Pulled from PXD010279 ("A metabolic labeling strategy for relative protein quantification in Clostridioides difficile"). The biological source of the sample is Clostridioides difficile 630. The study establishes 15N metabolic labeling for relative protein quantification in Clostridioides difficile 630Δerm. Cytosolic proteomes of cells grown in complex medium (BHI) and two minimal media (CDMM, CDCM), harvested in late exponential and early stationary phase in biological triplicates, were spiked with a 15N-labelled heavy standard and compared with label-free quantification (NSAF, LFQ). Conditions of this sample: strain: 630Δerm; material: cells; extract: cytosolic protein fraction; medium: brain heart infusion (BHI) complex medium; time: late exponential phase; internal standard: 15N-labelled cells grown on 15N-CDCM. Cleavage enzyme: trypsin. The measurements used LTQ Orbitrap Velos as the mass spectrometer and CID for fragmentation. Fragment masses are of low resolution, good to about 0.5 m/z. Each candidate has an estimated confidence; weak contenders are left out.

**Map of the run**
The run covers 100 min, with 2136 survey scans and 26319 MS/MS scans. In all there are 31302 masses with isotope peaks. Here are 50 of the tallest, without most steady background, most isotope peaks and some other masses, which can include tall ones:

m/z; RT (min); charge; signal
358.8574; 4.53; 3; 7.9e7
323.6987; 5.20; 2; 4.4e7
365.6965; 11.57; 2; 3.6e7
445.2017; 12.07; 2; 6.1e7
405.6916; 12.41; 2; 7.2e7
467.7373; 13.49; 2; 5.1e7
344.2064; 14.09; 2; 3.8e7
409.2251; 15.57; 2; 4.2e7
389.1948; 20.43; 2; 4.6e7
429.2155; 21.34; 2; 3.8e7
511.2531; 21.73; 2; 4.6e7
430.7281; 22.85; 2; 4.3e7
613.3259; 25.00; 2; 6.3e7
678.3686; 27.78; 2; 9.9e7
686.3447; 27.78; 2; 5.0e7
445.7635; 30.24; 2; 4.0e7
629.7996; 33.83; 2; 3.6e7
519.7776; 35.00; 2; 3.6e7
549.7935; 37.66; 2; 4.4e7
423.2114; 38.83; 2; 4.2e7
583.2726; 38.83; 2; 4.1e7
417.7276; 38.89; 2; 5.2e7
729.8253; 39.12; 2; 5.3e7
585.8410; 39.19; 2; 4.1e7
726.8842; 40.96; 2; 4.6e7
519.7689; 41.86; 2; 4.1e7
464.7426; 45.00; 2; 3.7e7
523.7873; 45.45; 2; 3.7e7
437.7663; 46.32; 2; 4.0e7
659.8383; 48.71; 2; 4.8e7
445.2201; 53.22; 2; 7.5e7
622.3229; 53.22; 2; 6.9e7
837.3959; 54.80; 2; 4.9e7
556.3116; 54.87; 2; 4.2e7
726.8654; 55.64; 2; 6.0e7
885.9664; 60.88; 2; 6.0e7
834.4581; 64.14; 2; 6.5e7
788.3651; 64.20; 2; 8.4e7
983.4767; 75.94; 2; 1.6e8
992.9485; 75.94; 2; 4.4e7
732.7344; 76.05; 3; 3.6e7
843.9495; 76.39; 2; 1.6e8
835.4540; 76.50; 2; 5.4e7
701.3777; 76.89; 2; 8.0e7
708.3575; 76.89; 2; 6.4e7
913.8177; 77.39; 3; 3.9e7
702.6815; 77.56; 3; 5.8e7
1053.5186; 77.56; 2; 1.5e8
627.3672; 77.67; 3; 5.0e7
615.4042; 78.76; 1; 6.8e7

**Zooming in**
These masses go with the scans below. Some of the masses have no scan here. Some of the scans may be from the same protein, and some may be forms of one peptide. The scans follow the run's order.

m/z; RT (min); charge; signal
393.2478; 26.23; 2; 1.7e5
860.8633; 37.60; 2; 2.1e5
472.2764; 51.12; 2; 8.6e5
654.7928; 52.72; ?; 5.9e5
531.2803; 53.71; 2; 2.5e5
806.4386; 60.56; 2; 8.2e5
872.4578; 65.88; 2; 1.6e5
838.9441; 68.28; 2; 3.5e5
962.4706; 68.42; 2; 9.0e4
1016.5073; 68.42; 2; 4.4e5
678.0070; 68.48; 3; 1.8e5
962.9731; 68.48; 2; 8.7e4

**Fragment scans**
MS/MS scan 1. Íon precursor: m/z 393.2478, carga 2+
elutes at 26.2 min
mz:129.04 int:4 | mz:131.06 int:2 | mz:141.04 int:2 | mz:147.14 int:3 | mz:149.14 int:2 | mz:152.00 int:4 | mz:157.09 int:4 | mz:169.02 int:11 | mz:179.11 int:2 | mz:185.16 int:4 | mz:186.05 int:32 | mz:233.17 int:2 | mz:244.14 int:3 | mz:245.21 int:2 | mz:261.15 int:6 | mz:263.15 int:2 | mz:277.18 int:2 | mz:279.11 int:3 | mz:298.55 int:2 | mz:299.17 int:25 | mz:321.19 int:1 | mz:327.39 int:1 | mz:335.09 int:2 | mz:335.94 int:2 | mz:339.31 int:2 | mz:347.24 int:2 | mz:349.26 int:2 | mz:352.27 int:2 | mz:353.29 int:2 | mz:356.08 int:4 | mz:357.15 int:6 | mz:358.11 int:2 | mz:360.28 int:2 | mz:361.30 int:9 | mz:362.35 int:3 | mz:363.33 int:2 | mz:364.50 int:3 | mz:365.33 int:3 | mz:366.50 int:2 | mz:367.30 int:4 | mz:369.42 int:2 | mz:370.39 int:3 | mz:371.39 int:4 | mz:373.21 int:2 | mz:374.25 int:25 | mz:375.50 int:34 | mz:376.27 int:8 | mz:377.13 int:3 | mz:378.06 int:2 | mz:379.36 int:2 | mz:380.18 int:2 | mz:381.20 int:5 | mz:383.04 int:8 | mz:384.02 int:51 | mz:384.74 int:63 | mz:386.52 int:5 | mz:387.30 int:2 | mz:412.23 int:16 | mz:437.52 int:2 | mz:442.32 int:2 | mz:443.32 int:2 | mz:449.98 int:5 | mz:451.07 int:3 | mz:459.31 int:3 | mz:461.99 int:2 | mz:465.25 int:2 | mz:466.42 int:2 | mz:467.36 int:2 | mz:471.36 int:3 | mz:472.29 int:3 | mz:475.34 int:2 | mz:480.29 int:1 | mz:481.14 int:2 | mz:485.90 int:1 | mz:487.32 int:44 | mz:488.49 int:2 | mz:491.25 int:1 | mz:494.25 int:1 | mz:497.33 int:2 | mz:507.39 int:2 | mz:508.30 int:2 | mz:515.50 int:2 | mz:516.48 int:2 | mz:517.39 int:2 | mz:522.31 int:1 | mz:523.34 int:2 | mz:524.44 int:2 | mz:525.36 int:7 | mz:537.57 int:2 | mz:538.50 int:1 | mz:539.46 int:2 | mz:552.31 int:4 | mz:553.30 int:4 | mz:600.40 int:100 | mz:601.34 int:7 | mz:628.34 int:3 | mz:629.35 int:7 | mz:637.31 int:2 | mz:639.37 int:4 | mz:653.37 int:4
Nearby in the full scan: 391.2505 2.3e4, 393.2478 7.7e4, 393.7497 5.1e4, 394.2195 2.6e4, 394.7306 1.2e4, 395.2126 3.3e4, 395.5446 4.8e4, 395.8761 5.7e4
Fragment ions:
147.14  y1 +K
261.15  y2 +N
374.25  y3 +I
487.32  y4 +I
600.40  y5 +L
186.05  b2 +GQ
299.17  b3 +L
412.23  b4 +I
525.36  b5 +I
639.37  b6 +N
169.02  b2-NH3
508.30  b5-NH3
384.02  precursor-H2O++
488.49  y4 isotope
601.34  y5 isotope
Top hit: GQLIINK
Certainty: near certain, 99%
Other candidates: none in contention
Source protein: Molybdopterin molybdenumtransferase (moeA, Q18AT6)

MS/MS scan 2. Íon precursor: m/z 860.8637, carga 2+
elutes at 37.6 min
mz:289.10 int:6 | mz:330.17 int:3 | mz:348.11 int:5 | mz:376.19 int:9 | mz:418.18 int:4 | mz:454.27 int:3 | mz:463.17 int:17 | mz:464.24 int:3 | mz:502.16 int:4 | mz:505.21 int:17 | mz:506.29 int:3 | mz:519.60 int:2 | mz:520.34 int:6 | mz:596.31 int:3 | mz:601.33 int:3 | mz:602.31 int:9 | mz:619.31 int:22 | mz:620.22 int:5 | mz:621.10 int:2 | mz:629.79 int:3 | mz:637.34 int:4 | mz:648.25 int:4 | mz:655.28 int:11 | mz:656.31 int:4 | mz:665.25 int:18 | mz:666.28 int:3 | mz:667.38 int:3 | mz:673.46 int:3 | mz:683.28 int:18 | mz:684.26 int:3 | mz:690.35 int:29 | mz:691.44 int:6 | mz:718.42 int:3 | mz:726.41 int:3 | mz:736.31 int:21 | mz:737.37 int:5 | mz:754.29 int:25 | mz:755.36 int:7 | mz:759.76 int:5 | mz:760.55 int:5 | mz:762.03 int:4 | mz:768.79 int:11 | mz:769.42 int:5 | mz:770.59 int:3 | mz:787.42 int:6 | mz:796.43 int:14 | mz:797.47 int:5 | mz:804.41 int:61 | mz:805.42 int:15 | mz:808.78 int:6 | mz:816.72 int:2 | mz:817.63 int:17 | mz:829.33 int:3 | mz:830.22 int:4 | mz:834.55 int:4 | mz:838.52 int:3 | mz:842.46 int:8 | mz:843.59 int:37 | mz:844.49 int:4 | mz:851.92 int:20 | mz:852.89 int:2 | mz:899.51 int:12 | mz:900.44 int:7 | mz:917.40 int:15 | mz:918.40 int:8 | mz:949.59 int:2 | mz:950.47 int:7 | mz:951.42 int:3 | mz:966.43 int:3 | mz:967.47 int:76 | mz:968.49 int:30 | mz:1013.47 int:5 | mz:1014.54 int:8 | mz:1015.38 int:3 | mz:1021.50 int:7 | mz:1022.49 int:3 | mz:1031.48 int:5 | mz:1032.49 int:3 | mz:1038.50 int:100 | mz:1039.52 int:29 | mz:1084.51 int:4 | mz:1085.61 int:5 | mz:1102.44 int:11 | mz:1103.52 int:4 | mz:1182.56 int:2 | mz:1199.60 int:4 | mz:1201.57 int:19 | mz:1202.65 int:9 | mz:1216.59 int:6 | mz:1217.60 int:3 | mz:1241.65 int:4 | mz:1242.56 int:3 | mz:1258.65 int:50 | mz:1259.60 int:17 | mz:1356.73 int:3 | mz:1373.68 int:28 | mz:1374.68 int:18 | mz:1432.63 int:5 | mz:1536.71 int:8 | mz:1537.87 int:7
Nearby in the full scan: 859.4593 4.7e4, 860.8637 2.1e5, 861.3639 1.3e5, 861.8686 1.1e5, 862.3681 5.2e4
Fragment ions:
289.10  y2 +NR
418.18  y3 +E
505.21  y4 +S
619.31  y5 +N
690.35  y6 +A
804.41  y7 +N
967.47  y8 +Y
1038.50  y9 +A
1201.57  y10 +Y
1258.65  y11 +G
629.79  y11++
1373.68  y12 +D
1536.71  y13 +Y
768.79  y13++
817.63  y14++ +P
348.11  b3 +SPY
463.17  b4 +D
683.28  b6 +GY
754.29  b7 +A
917.40  b8 +Y
1031.48  b9 +N
1102.44  b10 +A
1216.59  b11 +N
1432.63  b13 +SE
602.31  y5-NH3
787.42  y7-NH3
950.47  y8-NH3
1021.50  y9-NH3
330.17  b3-H2O
502.16  b5-H2O
665.25  b6-H2O
736.31  b7-H2O
899.51  b8-H2O
1013.47  b9-H2O
1084.51  b10-H2O
655.28  a6
851.92  precursor-H2O++
464.24  b4 isotope
506.29  y4 isotope
620.22  y5 isotope
684.26  b6 isotope
691.44  y6 isotope
737.37  b7-H2O isotope
755.36  b7 isotope
805.42  y7 isotope
900.44  b8-H2O isotope
918.40  b8 isotope
951.42  y8-NH3 isotope
968.49  y8 isotope
1022.49  y9-NH3 isotope
1032.49  b9 isotope
1039.52  y9 isotope
1103.52  b10 isotope
1202.65  y10 isotope
1217.60  b11 isotope
1259.60  y11 isotope
1374.68  y12 isotope
1537.87  y13 isotope
Top hit: SPYDGYAYNANSENR
Certainty: near certain, 99%
Other candidates: none in contention
Source protein: Molybdopterin molybdenumtransferase (moeA, Q18AT6)

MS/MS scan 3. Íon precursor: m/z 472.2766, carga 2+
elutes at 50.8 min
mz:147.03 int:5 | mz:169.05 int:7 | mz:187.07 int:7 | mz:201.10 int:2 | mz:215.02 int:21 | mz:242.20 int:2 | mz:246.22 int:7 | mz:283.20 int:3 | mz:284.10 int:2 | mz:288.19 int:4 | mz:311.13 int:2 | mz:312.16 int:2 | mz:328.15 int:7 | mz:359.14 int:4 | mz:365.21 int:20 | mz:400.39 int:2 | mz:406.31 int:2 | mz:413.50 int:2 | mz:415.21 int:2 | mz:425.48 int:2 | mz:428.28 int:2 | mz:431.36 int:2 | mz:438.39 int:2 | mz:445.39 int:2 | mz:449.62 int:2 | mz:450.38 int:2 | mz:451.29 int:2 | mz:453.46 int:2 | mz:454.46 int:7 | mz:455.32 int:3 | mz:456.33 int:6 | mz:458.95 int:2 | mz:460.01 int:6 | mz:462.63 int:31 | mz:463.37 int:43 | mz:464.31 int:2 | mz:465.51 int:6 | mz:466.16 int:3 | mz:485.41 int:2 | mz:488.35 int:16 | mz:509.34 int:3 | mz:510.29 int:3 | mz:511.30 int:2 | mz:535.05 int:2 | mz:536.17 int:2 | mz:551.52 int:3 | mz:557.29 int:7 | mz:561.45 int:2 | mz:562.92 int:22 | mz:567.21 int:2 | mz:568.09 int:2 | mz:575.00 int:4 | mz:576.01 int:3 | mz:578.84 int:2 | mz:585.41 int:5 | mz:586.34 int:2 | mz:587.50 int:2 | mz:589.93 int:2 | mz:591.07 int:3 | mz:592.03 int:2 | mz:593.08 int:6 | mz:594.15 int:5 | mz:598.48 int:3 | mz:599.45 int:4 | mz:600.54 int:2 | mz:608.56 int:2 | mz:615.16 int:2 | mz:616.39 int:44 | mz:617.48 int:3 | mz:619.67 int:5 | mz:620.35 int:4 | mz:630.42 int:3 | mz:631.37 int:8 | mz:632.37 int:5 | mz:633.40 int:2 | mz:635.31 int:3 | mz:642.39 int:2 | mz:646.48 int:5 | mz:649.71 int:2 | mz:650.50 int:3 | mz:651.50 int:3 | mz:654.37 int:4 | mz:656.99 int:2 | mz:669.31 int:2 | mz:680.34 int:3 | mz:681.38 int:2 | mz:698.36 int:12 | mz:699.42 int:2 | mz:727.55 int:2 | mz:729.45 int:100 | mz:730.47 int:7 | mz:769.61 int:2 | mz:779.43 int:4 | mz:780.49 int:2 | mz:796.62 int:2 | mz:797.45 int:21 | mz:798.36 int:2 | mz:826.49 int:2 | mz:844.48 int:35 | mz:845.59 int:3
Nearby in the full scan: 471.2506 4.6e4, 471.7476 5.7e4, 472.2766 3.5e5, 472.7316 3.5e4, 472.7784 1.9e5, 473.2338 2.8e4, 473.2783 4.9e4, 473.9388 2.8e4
Fragment ions:
147.03  y1 +K
246.22  y2 +V
488.35  y4 +EL
616.39  y5 +Q
729.45  y6 +I
365.21  y6++
844.48  y7 +D
215.02  b2 +VD
328.15  b3 +I
456.33  b4 +Q
585.41  b5 +E
698.36  b6 +L
797.45  b7 +V
680.34  b6-H2O
779.43  b7-H2O
187.07  a2
463.37  precursor-H2O++
586.34  b5 isotope
617.48  y5 isotope
699.42  b6 isotope
730.47  y6 isotope
798.36  b7 isotope
845.59  y7 isotope
Top hit: VDIQELVK
Certainty: near certain, 99%
Other candidates: none in contention
Source protein: Ribosomal RNA small subunit methyltransferase A (rsmA, Q181C1)

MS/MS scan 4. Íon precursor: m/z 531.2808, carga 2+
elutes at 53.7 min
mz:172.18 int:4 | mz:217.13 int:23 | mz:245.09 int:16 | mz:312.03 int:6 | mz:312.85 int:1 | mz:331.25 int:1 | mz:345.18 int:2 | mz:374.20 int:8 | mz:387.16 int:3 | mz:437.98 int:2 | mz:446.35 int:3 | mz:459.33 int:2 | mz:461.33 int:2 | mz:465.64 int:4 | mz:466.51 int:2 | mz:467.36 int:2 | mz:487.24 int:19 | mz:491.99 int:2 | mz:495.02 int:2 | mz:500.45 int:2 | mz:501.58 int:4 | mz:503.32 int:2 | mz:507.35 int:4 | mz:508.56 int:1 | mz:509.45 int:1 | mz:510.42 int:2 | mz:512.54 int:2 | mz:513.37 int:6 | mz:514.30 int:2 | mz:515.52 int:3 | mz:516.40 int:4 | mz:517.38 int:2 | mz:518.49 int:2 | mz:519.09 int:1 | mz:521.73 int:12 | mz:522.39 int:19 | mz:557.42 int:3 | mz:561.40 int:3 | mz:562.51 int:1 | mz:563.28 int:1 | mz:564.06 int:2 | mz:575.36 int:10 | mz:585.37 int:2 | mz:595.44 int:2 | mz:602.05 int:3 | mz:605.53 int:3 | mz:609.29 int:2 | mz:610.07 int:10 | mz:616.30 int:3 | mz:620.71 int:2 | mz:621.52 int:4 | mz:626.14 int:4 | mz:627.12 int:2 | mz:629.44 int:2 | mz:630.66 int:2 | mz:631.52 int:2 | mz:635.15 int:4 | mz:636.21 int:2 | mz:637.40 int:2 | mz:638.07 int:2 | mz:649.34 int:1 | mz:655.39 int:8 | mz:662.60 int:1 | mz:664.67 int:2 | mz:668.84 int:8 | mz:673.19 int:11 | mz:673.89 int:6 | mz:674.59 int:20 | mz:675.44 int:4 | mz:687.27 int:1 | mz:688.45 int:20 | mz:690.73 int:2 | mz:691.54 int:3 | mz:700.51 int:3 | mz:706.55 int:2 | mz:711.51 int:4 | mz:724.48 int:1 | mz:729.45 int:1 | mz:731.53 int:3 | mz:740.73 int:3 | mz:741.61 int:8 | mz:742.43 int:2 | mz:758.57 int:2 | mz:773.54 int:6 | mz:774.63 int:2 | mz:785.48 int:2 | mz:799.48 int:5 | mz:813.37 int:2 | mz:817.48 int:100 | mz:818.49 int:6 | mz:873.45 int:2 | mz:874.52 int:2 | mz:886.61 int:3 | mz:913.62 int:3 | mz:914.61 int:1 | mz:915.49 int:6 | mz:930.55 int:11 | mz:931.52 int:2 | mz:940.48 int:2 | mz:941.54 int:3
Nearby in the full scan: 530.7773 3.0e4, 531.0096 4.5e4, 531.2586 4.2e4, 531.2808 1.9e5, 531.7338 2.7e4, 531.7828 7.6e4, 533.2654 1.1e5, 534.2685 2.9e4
Fragment ions:
446.35  y4
575.36  y5 +E
688.45  y6 +L
817.48  y7 +E
930.55  y8 +I
245.09  b2 +MI
374.20  b3 +E
487.24  b4 +L
616.30  b5 +E
915.49  b8 +DAI
557.42  y5-H2O
799.48  y7-H2O
913.62  y8-NH3
217.13  a2
522.39  precursor-H2O++
818.49  y7 isotope
914.61  y8-NH3 isotope
931.52  y8 isotope
Top hit: MIELEDAIK
Certainty: near certain, 99%
Other candidates: none in contention
Source protein: Molybdopterin molybdenumtransferase (moeA, Q18AT6)

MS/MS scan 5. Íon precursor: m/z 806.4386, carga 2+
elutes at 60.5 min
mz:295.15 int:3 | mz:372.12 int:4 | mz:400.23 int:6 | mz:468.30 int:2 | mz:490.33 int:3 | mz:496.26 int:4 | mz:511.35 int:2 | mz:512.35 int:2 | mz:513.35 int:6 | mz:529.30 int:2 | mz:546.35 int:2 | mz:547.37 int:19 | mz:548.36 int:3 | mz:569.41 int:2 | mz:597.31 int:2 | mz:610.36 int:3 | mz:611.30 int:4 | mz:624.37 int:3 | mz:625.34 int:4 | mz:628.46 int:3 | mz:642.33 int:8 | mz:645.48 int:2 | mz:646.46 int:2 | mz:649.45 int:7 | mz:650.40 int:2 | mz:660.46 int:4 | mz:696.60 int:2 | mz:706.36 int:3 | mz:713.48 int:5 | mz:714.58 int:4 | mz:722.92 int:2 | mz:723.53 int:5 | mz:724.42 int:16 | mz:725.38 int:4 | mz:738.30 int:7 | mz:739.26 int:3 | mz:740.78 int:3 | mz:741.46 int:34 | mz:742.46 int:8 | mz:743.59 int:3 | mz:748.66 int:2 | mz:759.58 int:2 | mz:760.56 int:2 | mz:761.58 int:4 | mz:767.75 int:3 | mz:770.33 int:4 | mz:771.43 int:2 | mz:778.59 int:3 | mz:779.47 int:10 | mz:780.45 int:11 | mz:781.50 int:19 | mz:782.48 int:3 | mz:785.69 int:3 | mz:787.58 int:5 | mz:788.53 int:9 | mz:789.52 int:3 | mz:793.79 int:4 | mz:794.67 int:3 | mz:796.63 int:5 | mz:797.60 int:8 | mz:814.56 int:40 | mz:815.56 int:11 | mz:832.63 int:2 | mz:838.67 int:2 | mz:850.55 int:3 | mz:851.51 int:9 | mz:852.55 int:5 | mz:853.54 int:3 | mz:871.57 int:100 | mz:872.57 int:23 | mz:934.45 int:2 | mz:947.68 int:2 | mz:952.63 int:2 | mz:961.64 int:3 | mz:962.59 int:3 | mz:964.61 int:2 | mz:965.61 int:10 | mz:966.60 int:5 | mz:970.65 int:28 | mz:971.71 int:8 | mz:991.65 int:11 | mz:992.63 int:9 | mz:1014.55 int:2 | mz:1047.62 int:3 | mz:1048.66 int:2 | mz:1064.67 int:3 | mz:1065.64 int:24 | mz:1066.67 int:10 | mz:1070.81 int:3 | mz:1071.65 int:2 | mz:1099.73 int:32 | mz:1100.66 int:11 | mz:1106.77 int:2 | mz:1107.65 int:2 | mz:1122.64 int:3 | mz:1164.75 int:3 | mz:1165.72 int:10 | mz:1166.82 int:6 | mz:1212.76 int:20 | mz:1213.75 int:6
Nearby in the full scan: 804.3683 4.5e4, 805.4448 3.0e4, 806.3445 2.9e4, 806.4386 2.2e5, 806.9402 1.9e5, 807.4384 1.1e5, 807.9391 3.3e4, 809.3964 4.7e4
Fragment ions:
490.33  y4
547.37  y5 +G
660.46  y6 +I
814.56  y8 +PG
871.57  y9 +G
970.65  y10 +V
1099.73  y11 +E
1212.76  y12 +I
400.23  b4
513.35  b5 +I
642.33  b6 +E
741.46  b7 +V
1065.64  b11
1122.64  b12 +G
796.63  y8-H2O
496.26  b5-NH3
624.37  b6-H2O
625.34  b6-NH3
723.53  b7-H2O
724.42  b7-NH3
780.45  b8-H2O
781.50  b8-NH3
934.45  b10-H2O
1047.62  b11-H2O
713.48  a7
548.36  y5 isotope
725.38  b7-NH3 isotope
742.46  b7 isotope
782.48  b8-NH3 isotope
815.56  y8 isotope
872.57  y9 isotope
971.71  y10 isotope
1066.67  b11 isotope
1100.66  y11 isotope
1213.75  y12 isotope
Top hit: GDNIIEVGPGIGTLTR
Certainty: near certain, 99%
Other candidates: none in contention
Source protein: Ribosomal RNA small subunit methyltransferase A (rsmA, Q181C1)

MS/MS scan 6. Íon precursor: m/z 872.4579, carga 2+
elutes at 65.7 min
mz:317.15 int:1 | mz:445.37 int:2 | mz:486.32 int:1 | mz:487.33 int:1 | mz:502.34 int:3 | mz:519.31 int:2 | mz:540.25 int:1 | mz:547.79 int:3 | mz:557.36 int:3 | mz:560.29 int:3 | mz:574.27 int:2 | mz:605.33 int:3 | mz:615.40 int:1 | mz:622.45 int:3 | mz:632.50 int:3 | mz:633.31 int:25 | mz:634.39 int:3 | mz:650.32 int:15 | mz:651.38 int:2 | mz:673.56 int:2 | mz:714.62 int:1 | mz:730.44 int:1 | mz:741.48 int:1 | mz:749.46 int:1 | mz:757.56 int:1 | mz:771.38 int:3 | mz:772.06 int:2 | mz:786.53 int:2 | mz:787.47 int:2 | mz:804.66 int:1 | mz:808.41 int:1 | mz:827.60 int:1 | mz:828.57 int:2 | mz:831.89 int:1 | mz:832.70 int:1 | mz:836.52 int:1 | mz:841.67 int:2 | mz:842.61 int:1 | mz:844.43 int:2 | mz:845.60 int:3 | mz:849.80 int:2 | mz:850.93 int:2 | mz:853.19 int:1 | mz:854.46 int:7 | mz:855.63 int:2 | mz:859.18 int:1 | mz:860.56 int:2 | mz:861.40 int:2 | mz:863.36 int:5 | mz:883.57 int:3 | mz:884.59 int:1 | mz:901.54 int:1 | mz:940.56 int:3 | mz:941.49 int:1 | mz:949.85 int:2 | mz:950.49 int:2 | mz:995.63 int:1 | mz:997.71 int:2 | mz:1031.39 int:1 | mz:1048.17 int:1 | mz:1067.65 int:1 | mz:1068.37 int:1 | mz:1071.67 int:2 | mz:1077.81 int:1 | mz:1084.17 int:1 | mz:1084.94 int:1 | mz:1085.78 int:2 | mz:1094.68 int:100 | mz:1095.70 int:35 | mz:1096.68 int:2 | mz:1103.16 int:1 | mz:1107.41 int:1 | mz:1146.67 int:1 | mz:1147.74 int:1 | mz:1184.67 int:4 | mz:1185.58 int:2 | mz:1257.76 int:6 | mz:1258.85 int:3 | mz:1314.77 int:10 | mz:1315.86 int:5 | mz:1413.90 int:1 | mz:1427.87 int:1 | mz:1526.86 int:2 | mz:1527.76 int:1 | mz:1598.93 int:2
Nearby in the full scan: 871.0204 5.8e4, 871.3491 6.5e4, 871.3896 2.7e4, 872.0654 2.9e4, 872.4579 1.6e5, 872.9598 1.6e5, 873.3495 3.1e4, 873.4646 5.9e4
Fragment ions:
560.29  y5
883.57  y8 +PII
1094.68  y11 +PGG
547.79  y11++
1257.76  y12 +Y
1314.77  y13 +G
771.38  y15++ +NL
650.32  b6
861.40  b9 +PGG
1184.67  b12 +PII
1526.86  b15 +DNL
633.31  b6-NH3
844.43  b9-NH3
622.45  a6
634.39  b6-NH3 isotope
651.38  b6 isotope
884.59  y8 isotope
1095.70  y11 isotope
1185.58  b12 isotope
1258.85  y12 isotope
1315.86  y13 isotope
1527.76  b15 isotope
Top hit: AMNLGYPGGPIIDNLAK
Certainty: near certain, 99%
Other candidates: none in contention
Source protein: tRNA N6-adenosine threonylcarbamoyltransferase (tsaD, Q18CP0)

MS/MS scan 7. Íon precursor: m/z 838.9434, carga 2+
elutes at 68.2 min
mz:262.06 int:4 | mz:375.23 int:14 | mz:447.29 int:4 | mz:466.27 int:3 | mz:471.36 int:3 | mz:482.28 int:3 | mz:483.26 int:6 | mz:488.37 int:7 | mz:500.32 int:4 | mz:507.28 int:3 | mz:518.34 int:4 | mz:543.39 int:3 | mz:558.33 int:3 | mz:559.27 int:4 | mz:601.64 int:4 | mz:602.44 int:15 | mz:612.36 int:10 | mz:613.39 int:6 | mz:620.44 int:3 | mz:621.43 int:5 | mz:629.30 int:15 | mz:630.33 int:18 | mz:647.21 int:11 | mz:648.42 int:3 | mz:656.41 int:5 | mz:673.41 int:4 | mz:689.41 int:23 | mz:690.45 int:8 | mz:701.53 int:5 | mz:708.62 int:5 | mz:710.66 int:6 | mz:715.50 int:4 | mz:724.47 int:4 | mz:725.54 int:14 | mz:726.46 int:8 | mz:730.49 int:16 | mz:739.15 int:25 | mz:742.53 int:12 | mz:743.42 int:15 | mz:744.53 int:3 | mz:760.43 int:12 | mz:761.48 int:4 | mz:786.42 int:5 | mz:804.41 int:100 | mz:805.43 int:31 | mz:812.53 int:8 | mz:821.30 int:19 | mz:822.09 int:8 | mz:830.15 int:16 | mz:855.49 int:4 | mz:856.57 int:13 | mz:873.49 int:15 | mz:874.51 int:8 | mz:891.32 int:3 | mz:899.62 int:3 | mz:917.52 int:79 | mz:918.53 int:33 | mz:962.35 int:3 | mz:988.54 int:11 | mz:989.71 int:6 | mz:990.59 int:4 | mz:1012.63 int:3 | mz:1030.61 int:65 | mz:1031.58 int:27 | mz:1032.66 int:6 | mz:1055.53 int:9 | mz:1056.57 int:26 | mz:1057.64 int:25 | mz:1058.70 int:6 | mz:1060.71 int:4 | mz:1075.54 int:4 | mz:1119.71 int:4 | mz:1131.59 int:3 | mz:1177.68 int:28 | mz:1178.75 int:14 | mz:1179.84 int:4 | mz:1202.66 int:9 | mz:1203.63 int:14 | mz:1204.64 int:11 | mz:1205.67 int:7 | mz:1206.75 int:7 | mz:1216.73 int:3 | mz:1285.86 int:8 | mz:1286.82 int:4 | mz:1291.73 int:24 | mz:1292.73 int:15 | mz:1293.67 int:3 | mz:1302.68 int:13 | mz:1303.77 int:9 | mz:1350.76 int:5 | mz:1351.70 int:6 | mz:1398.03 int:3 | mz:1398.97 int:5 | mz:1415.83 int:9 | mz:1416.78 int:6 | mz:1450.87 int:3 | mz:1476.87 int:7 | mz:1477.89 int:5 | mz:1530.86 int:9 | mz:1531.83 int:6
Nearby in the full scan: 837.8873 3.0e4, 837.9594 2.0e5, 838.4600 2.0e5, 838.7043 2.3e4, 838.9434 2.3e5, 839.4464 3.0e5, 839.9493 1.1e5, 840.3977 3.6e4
Fragment ions:
262.06  y2 +DK
375.23  y3 +I
488.37  y4 +I
602.44  y5 +N
689.41  y6 +S
804.41  y7 +D
917.52  y8 +I
1030.61  y9 +L
1177.68  y10 +F
1291.73  y11 +N
1476.87  y13 +GQ
739.15  y13++
500.32  b5
647.21  b6 +F
760.43  b7 +L
873.49  b8 +I
988.54  b9 +D
1075.54  b10 +S
1302.68  b12 +NI
1415.83  b13 +I
1530.86  b14 +D
471.36  y4-NH3
1012.63  y9-H2O
482.28  b5-H2O
483.26  b5-NH3
629.30  b6-H2O
630.33  b6-NH3
743.42  b7-NH3
855.49  b8-H2O
856.57  b8-NH3
830.15  precursor-H2O++
690.45  y6 isotope
744.53  b7-NH3 isotope
761.48  b7 isotope
805.43  y7 isotope
874.51  b8 isotope
918.53  y8 isotope
989.71  b9 isotope
1031.58  y9 isotope
1178.75  y10 isotope
1292.73  y11 isotope
1303.77  b12 isotope
1416.78  b13 isotope
1477.89  y13 isotope
1531.83  b14 isotope
Top hit: SLGQNFLIDSNIIDK
Certainty: near certain, 99%
Other candidates: none in contention
Source protein: Ribosomal RNA small subunit methyltransferase A (rsmA, Q181C1)

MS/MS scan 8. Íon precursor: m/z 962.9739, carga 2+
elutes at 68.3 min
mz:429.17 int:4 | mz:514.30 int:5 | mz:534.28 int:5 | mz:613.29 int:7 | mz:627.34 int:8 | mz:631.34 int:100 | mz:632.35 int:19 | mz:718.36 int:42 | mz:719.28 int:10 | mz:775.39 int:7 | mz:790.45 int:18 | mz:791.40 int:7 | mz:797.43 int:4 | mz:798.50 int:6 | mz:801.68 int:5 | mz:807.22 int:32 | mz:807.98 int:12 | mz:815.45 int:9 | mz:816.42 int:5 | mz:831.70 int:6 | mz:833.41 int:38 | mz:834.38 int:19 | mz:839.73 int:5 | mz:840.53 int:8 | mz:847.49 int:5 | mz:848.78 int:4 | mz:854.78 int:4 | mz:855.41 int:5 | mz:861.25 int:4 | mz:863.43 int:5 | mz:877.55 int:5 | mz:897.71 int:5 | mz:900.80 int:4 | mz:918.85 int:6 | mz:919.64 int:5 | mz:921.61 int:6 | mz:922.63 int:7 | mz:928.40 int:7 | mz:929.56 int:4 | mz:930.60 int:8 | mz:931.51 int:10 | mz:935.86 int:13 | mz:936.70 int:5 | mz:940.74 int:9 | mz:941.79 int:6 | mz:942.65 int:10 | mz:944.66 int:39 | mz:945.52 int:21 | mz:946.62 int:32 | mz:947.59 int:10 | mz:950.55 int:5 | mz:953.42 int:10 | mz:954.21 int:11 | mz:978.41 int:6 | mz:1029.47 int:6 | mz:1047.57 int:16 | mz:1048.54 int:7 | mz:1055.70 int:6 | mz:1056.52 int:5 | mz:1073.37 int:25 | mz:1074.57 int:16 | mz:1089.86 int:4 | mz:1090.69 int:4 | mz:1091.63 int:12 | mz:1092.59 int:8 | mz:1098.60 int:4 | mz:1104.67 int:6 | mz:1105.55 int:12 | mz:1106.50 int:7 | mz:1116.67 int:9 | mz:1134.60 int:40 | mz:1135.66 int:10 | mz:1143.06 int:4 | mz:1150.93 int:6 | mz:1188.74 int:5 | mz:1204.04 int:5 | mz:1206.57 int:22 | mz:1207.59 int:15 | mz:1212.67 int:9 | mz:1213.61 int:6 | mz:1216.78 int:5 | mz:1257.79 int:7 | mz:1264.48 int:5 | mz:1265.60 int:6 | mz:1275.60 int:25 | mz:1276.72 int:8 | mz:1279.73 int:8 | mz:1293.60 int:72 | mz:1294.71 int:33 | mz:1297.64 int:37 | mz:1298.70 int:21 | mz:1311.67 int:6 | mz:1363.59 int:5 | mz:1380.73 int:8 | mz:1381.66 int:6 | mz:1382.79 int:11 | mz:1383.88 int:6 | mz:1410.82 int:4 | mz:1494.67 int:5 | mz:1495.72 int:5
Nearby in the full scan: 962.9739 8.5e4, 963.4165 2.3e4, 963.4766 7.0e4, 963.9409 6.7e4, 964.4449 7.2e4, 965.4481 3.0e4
Fragment ions:
534.28  y4
631.34  y5 +P
718.36  y6 +S
833.41  y7 +D
946.62  y8 +I
1047.57  y9 +T
1134.60  y10 +S
1297.64  y11 +Y
1410.82  y12 +I
863.43  y15++ +AED
514.30  b5
627.34  b6 +I
790.45  b7 +Y
877.55  b8 +S
978.41  b9 +T
1091.63  b10 +I
1206.57  b11 +D
1293.60  b12 +S
613.29  y5-H2O
815.45  y7-H2O
928.40  y8-H2O
1029.47  y9-H2O
1275.60  b12-H2O
950.55  a9
953.42  precursor-H2O++
632.35  y5 isotope
719.28  y6 isotope
791.40  b7 isotope
834.38  y7 isotope
947.59  y8 isotope
1048.54  y9 isotope
1092.59  b10 isotope
1135.66  y10 isotope
1207.59  b11 isotope
1276.72  b12-H2O isotope
1294.71  b12 isotope
1298.70  y11 isotope
Top hit: VVAEDIYSTIDSPPFDR isolated at M+1
Certainty: near certain, 99%
Other candidates: none in contention
Source protein: Molybdopterin molybdenumtransferase (moeA, Q18AT6)

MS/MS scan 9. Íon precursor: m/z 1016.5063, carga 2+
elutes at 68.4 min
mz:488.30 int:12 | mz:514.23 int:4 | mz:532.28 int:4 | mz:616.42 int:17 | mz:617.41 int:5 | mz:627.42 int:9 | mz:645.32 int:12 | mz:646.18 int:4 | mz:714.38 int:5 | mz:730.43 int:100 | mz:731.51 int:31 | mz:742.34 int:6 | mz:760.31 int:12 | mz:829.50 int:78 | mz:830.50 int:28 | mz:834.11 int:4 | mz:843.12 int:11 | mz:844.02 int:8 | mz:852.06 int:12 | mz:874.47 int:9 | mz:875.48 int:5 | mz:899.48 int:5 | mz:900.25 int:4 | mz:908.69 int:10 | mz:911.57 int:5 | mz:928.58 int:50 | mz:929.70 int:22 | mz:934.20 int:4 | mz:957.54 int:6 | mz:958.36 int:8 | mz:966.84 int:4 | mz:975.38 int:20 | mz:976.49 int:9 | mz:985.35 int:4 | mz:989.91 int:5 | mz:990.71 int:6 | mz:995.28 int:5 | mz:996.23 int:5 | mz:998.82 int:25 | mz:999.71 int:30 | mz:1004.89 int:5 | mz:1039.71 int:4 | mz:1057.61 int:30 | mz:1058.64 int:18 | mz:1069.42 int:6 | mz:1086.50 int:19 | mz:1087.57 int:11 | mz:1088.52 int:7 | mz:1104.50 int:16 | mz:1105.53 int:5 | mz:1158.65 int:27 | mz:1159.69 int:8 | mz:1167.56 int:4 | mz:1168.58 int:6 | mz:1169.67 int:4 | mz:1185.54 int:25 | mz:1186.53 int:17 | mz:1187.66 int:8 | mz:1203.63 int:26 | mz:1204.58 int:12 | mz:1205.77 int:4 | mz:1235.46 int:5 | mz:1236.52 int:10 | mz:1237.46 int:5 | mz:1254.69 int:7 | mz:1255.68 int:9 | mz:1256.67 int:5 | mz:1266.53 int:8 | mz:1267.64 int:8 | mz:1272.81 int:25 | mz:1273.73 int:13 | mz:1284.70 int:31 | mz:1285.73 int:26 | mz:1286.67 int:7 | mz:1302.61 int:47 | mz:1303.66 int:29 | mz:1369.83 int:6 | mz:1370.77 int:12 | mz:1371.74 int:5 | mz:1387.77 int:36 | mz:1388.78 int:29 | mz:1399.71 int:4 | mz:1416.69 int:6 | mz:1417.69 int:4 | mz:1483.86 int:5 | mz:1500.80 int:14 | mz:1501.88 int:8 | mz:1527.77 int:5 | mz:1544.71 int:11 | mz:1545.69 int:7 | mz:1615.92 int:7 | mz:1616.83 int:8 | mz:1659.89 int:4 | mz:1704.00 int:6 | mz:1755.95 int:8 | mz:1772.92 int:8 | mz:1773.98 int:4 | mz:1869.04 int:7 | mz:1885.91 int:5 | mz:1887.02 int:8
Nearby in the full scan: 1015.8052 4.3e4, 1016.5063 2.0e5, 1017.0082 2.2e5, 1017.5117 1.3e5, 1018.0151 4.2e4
Fragment ions:
488.30  y4
616.42  y5 +Q
730.43  y6 +N
829.50  y7 +V
928.58  y8 +V
1057.61  y9 +E
1158.65  y10 +T
1272.81  y11 +N
1387.77  y12 +D
1500.80  y13 +L
1615.92  y14 +D
852.06  y15++ +S
908.69  y16++ +L
532.28  b5
645.32  b6 +L
760.31  b7 +D
874.47  b8 +N
975.38  b9 +T
1104.50  b10 +E
1203.63  b11 +V
1302.61  b12 +V
1416.69  b13 +N
1544.71  b14 +Q
1659.89  b15 +D
1772.92  b16 +I
1885.91  b17 +L
911.57  y8-NH3
1254.69  y11-H2O
1255.68  y11-NH3
1370.77  y12-NH3
1483.86  y13-NH3
843.12  y15-H2O++
514.23  b5-H2O
627.42  b6-H2O
742.34  b7-H2O
957.54  b9-H2O
958.36  b9-NH3
1086.50  b10-H2O
1185.54  b11-H2O
1284.70  b12-H2O
1399.71  b13-NH3
1527.77  b14-NH3
1755.95  b16-NH3
1869.04  b17-NH3
646.18  b6 isotope
731.51  y6 isotope
830.50  y7 isotope
875.48  b8 isotope
929.70  y8 isotope
976.49  b9 isotope
1058.64  y9 isotope
1087.57  b10-H2O isotope
1105.53  b10 isotope
1159.69  y10 isotope
1204.58  b11 isotope
1256.67  y11-NH3 isotope
1273.73  y11 isotope
1285.73  b12-H2O isotope
1303.66  b12 isotope
1371.74  y12-NH3 isotope
1388.78  y12 isotope
1417.69  b13 isotope
1501.88  y13 isotope
1545.69  b14 isotope
1616.83  y14 isotope
1773.98  b16 isotope
Top hit: DTLSDLDNTEVVNQDILK
Certainty: near certain, 99%
Other candidates: none in contention
Source protein: Ribosomal RNA small subunit methyltransferase A (rsmA, Q181C1)

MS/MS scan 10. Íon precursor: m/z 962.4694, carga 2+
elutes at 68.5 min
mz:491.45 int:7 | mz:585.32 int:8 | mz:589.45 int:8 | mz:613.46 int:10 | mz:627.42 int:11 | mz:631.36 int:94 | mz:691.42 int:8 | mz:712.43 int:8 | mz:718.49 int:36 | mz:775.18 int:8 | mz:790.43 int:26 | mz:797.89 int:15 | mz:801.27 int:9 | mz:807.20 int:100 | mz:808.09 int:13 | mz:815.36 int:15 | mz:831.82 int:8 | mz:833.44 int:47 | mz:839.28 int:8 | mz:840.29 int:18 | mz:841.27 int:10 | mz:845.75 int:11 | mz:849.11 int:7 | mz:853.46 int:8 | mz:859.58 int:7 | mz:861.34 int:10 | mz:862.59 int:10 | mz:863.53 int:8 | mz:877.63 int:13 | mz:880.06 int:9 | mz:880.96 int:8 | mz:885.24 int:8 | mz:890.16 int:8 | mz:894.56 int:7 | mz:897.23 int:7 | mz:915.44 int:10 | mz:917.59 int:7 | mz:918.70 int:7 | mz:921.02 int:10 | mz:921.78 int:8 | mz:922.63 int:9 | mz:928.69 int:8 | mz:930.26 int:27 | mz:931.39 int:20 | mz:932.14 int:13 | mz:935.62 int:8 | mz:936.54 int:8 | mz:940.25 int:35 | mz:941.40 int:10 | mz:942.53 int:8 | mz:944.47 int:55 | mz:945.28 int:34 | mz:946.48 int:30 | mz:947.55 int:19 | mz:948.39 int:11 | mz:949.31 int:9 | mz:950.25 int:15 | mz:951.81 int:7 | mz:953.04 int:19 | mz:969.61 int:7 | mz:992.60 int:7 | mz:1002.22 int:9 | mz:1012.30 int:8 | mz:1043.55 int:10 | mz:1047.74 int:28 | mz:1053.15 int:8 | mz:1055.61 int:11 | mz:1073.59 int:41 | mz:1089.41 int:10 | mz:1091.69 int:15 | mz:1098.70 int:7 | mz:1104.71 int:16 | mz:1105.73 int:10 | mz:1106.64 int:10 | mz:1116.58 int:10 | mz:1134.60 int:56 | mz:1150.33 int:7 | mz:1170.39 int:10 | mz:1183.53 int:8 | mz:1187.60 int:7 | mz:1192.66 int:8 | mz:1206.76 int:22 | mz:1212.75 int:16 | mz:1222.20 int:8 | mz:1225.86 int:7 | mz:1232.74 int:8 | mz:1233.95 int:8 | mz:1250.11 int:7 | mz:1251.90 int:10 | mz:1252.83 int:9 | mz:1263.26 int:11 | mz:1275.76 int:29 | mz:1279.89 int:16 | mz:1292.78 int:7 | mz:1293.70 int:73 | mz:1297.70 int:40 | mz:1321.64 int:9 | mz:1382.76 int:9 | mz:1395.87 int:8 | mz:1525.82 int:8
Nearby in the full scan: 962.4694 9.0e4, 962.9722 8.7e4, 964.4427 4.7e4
Fragment ions:
631.36  y5
718.49  y6 +S
833.44  y7 +D
946.48  y8 +I
1134.60  y10 +ST
1297.70  y11 +Y
1525.82  y13 +DI
627.42  b6
790.43  b7 +Y
877.63  b8 +S
1091.69  b10 +TI
1206.76  b11 +D
1293.70  b12 +S
1116.58  y10-H2O
859.58  b8-H2O
1073.59  b10-H2O
1275.76  b12-H2O
947.55  y8 isotope
Top hit: VVAEDIYSTIDSPPFDR
Certainty: near certain, 99%
Other candidates: none in contention
Source protein: Molybdopterin molybdenumtransferase (moeA, Q18AT6)

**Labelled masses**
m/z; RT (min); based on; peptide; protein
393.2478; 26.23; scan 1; GQLIINK; moeA
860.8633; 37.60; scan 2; SPYDGYAYNANSENR; moeA
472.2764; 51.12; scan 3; VDIQELVK; rsmA
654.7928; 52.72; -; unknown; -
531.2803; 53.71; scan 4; MIELEDAIK; moeA
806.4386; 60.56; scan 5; GDNIIEVGPGIGTLTR; rsmA
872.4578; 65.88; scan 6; AMNLGYPGGPIIDNLAK; tsaD
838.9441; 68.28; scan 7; SLGQNFLIDSNIIDK; rsmA
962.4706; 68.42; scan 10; VVAEDIYSTIDSPPFDR; moeA
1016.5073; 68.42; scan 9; DTLSDLDNTEVVNQDILK; rsmA
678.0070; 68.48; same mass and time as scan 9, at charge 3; DTLSDLDNTEVVNQDILK; rsmA
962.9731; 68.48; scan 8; VVAEDIYSTIDSPPFDR isolated at M+1; moeA

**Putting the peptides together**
- Scans 1, 2, 4, 8 and 10: 4 peptides of Molybdopterin molybdenumtransferase (moeA, Q18AT6). These scans cover residues 1-9, 33-64 and 138-144 of its 393 residues.
- Scans 3, 5, 7 and 9: 4 peptides of Ribosomal RNA small subunit methyltransferase A (rsmA, Q181C1). These scans cover residues 24-38, 48-63 and 87-112 of its 289 residues.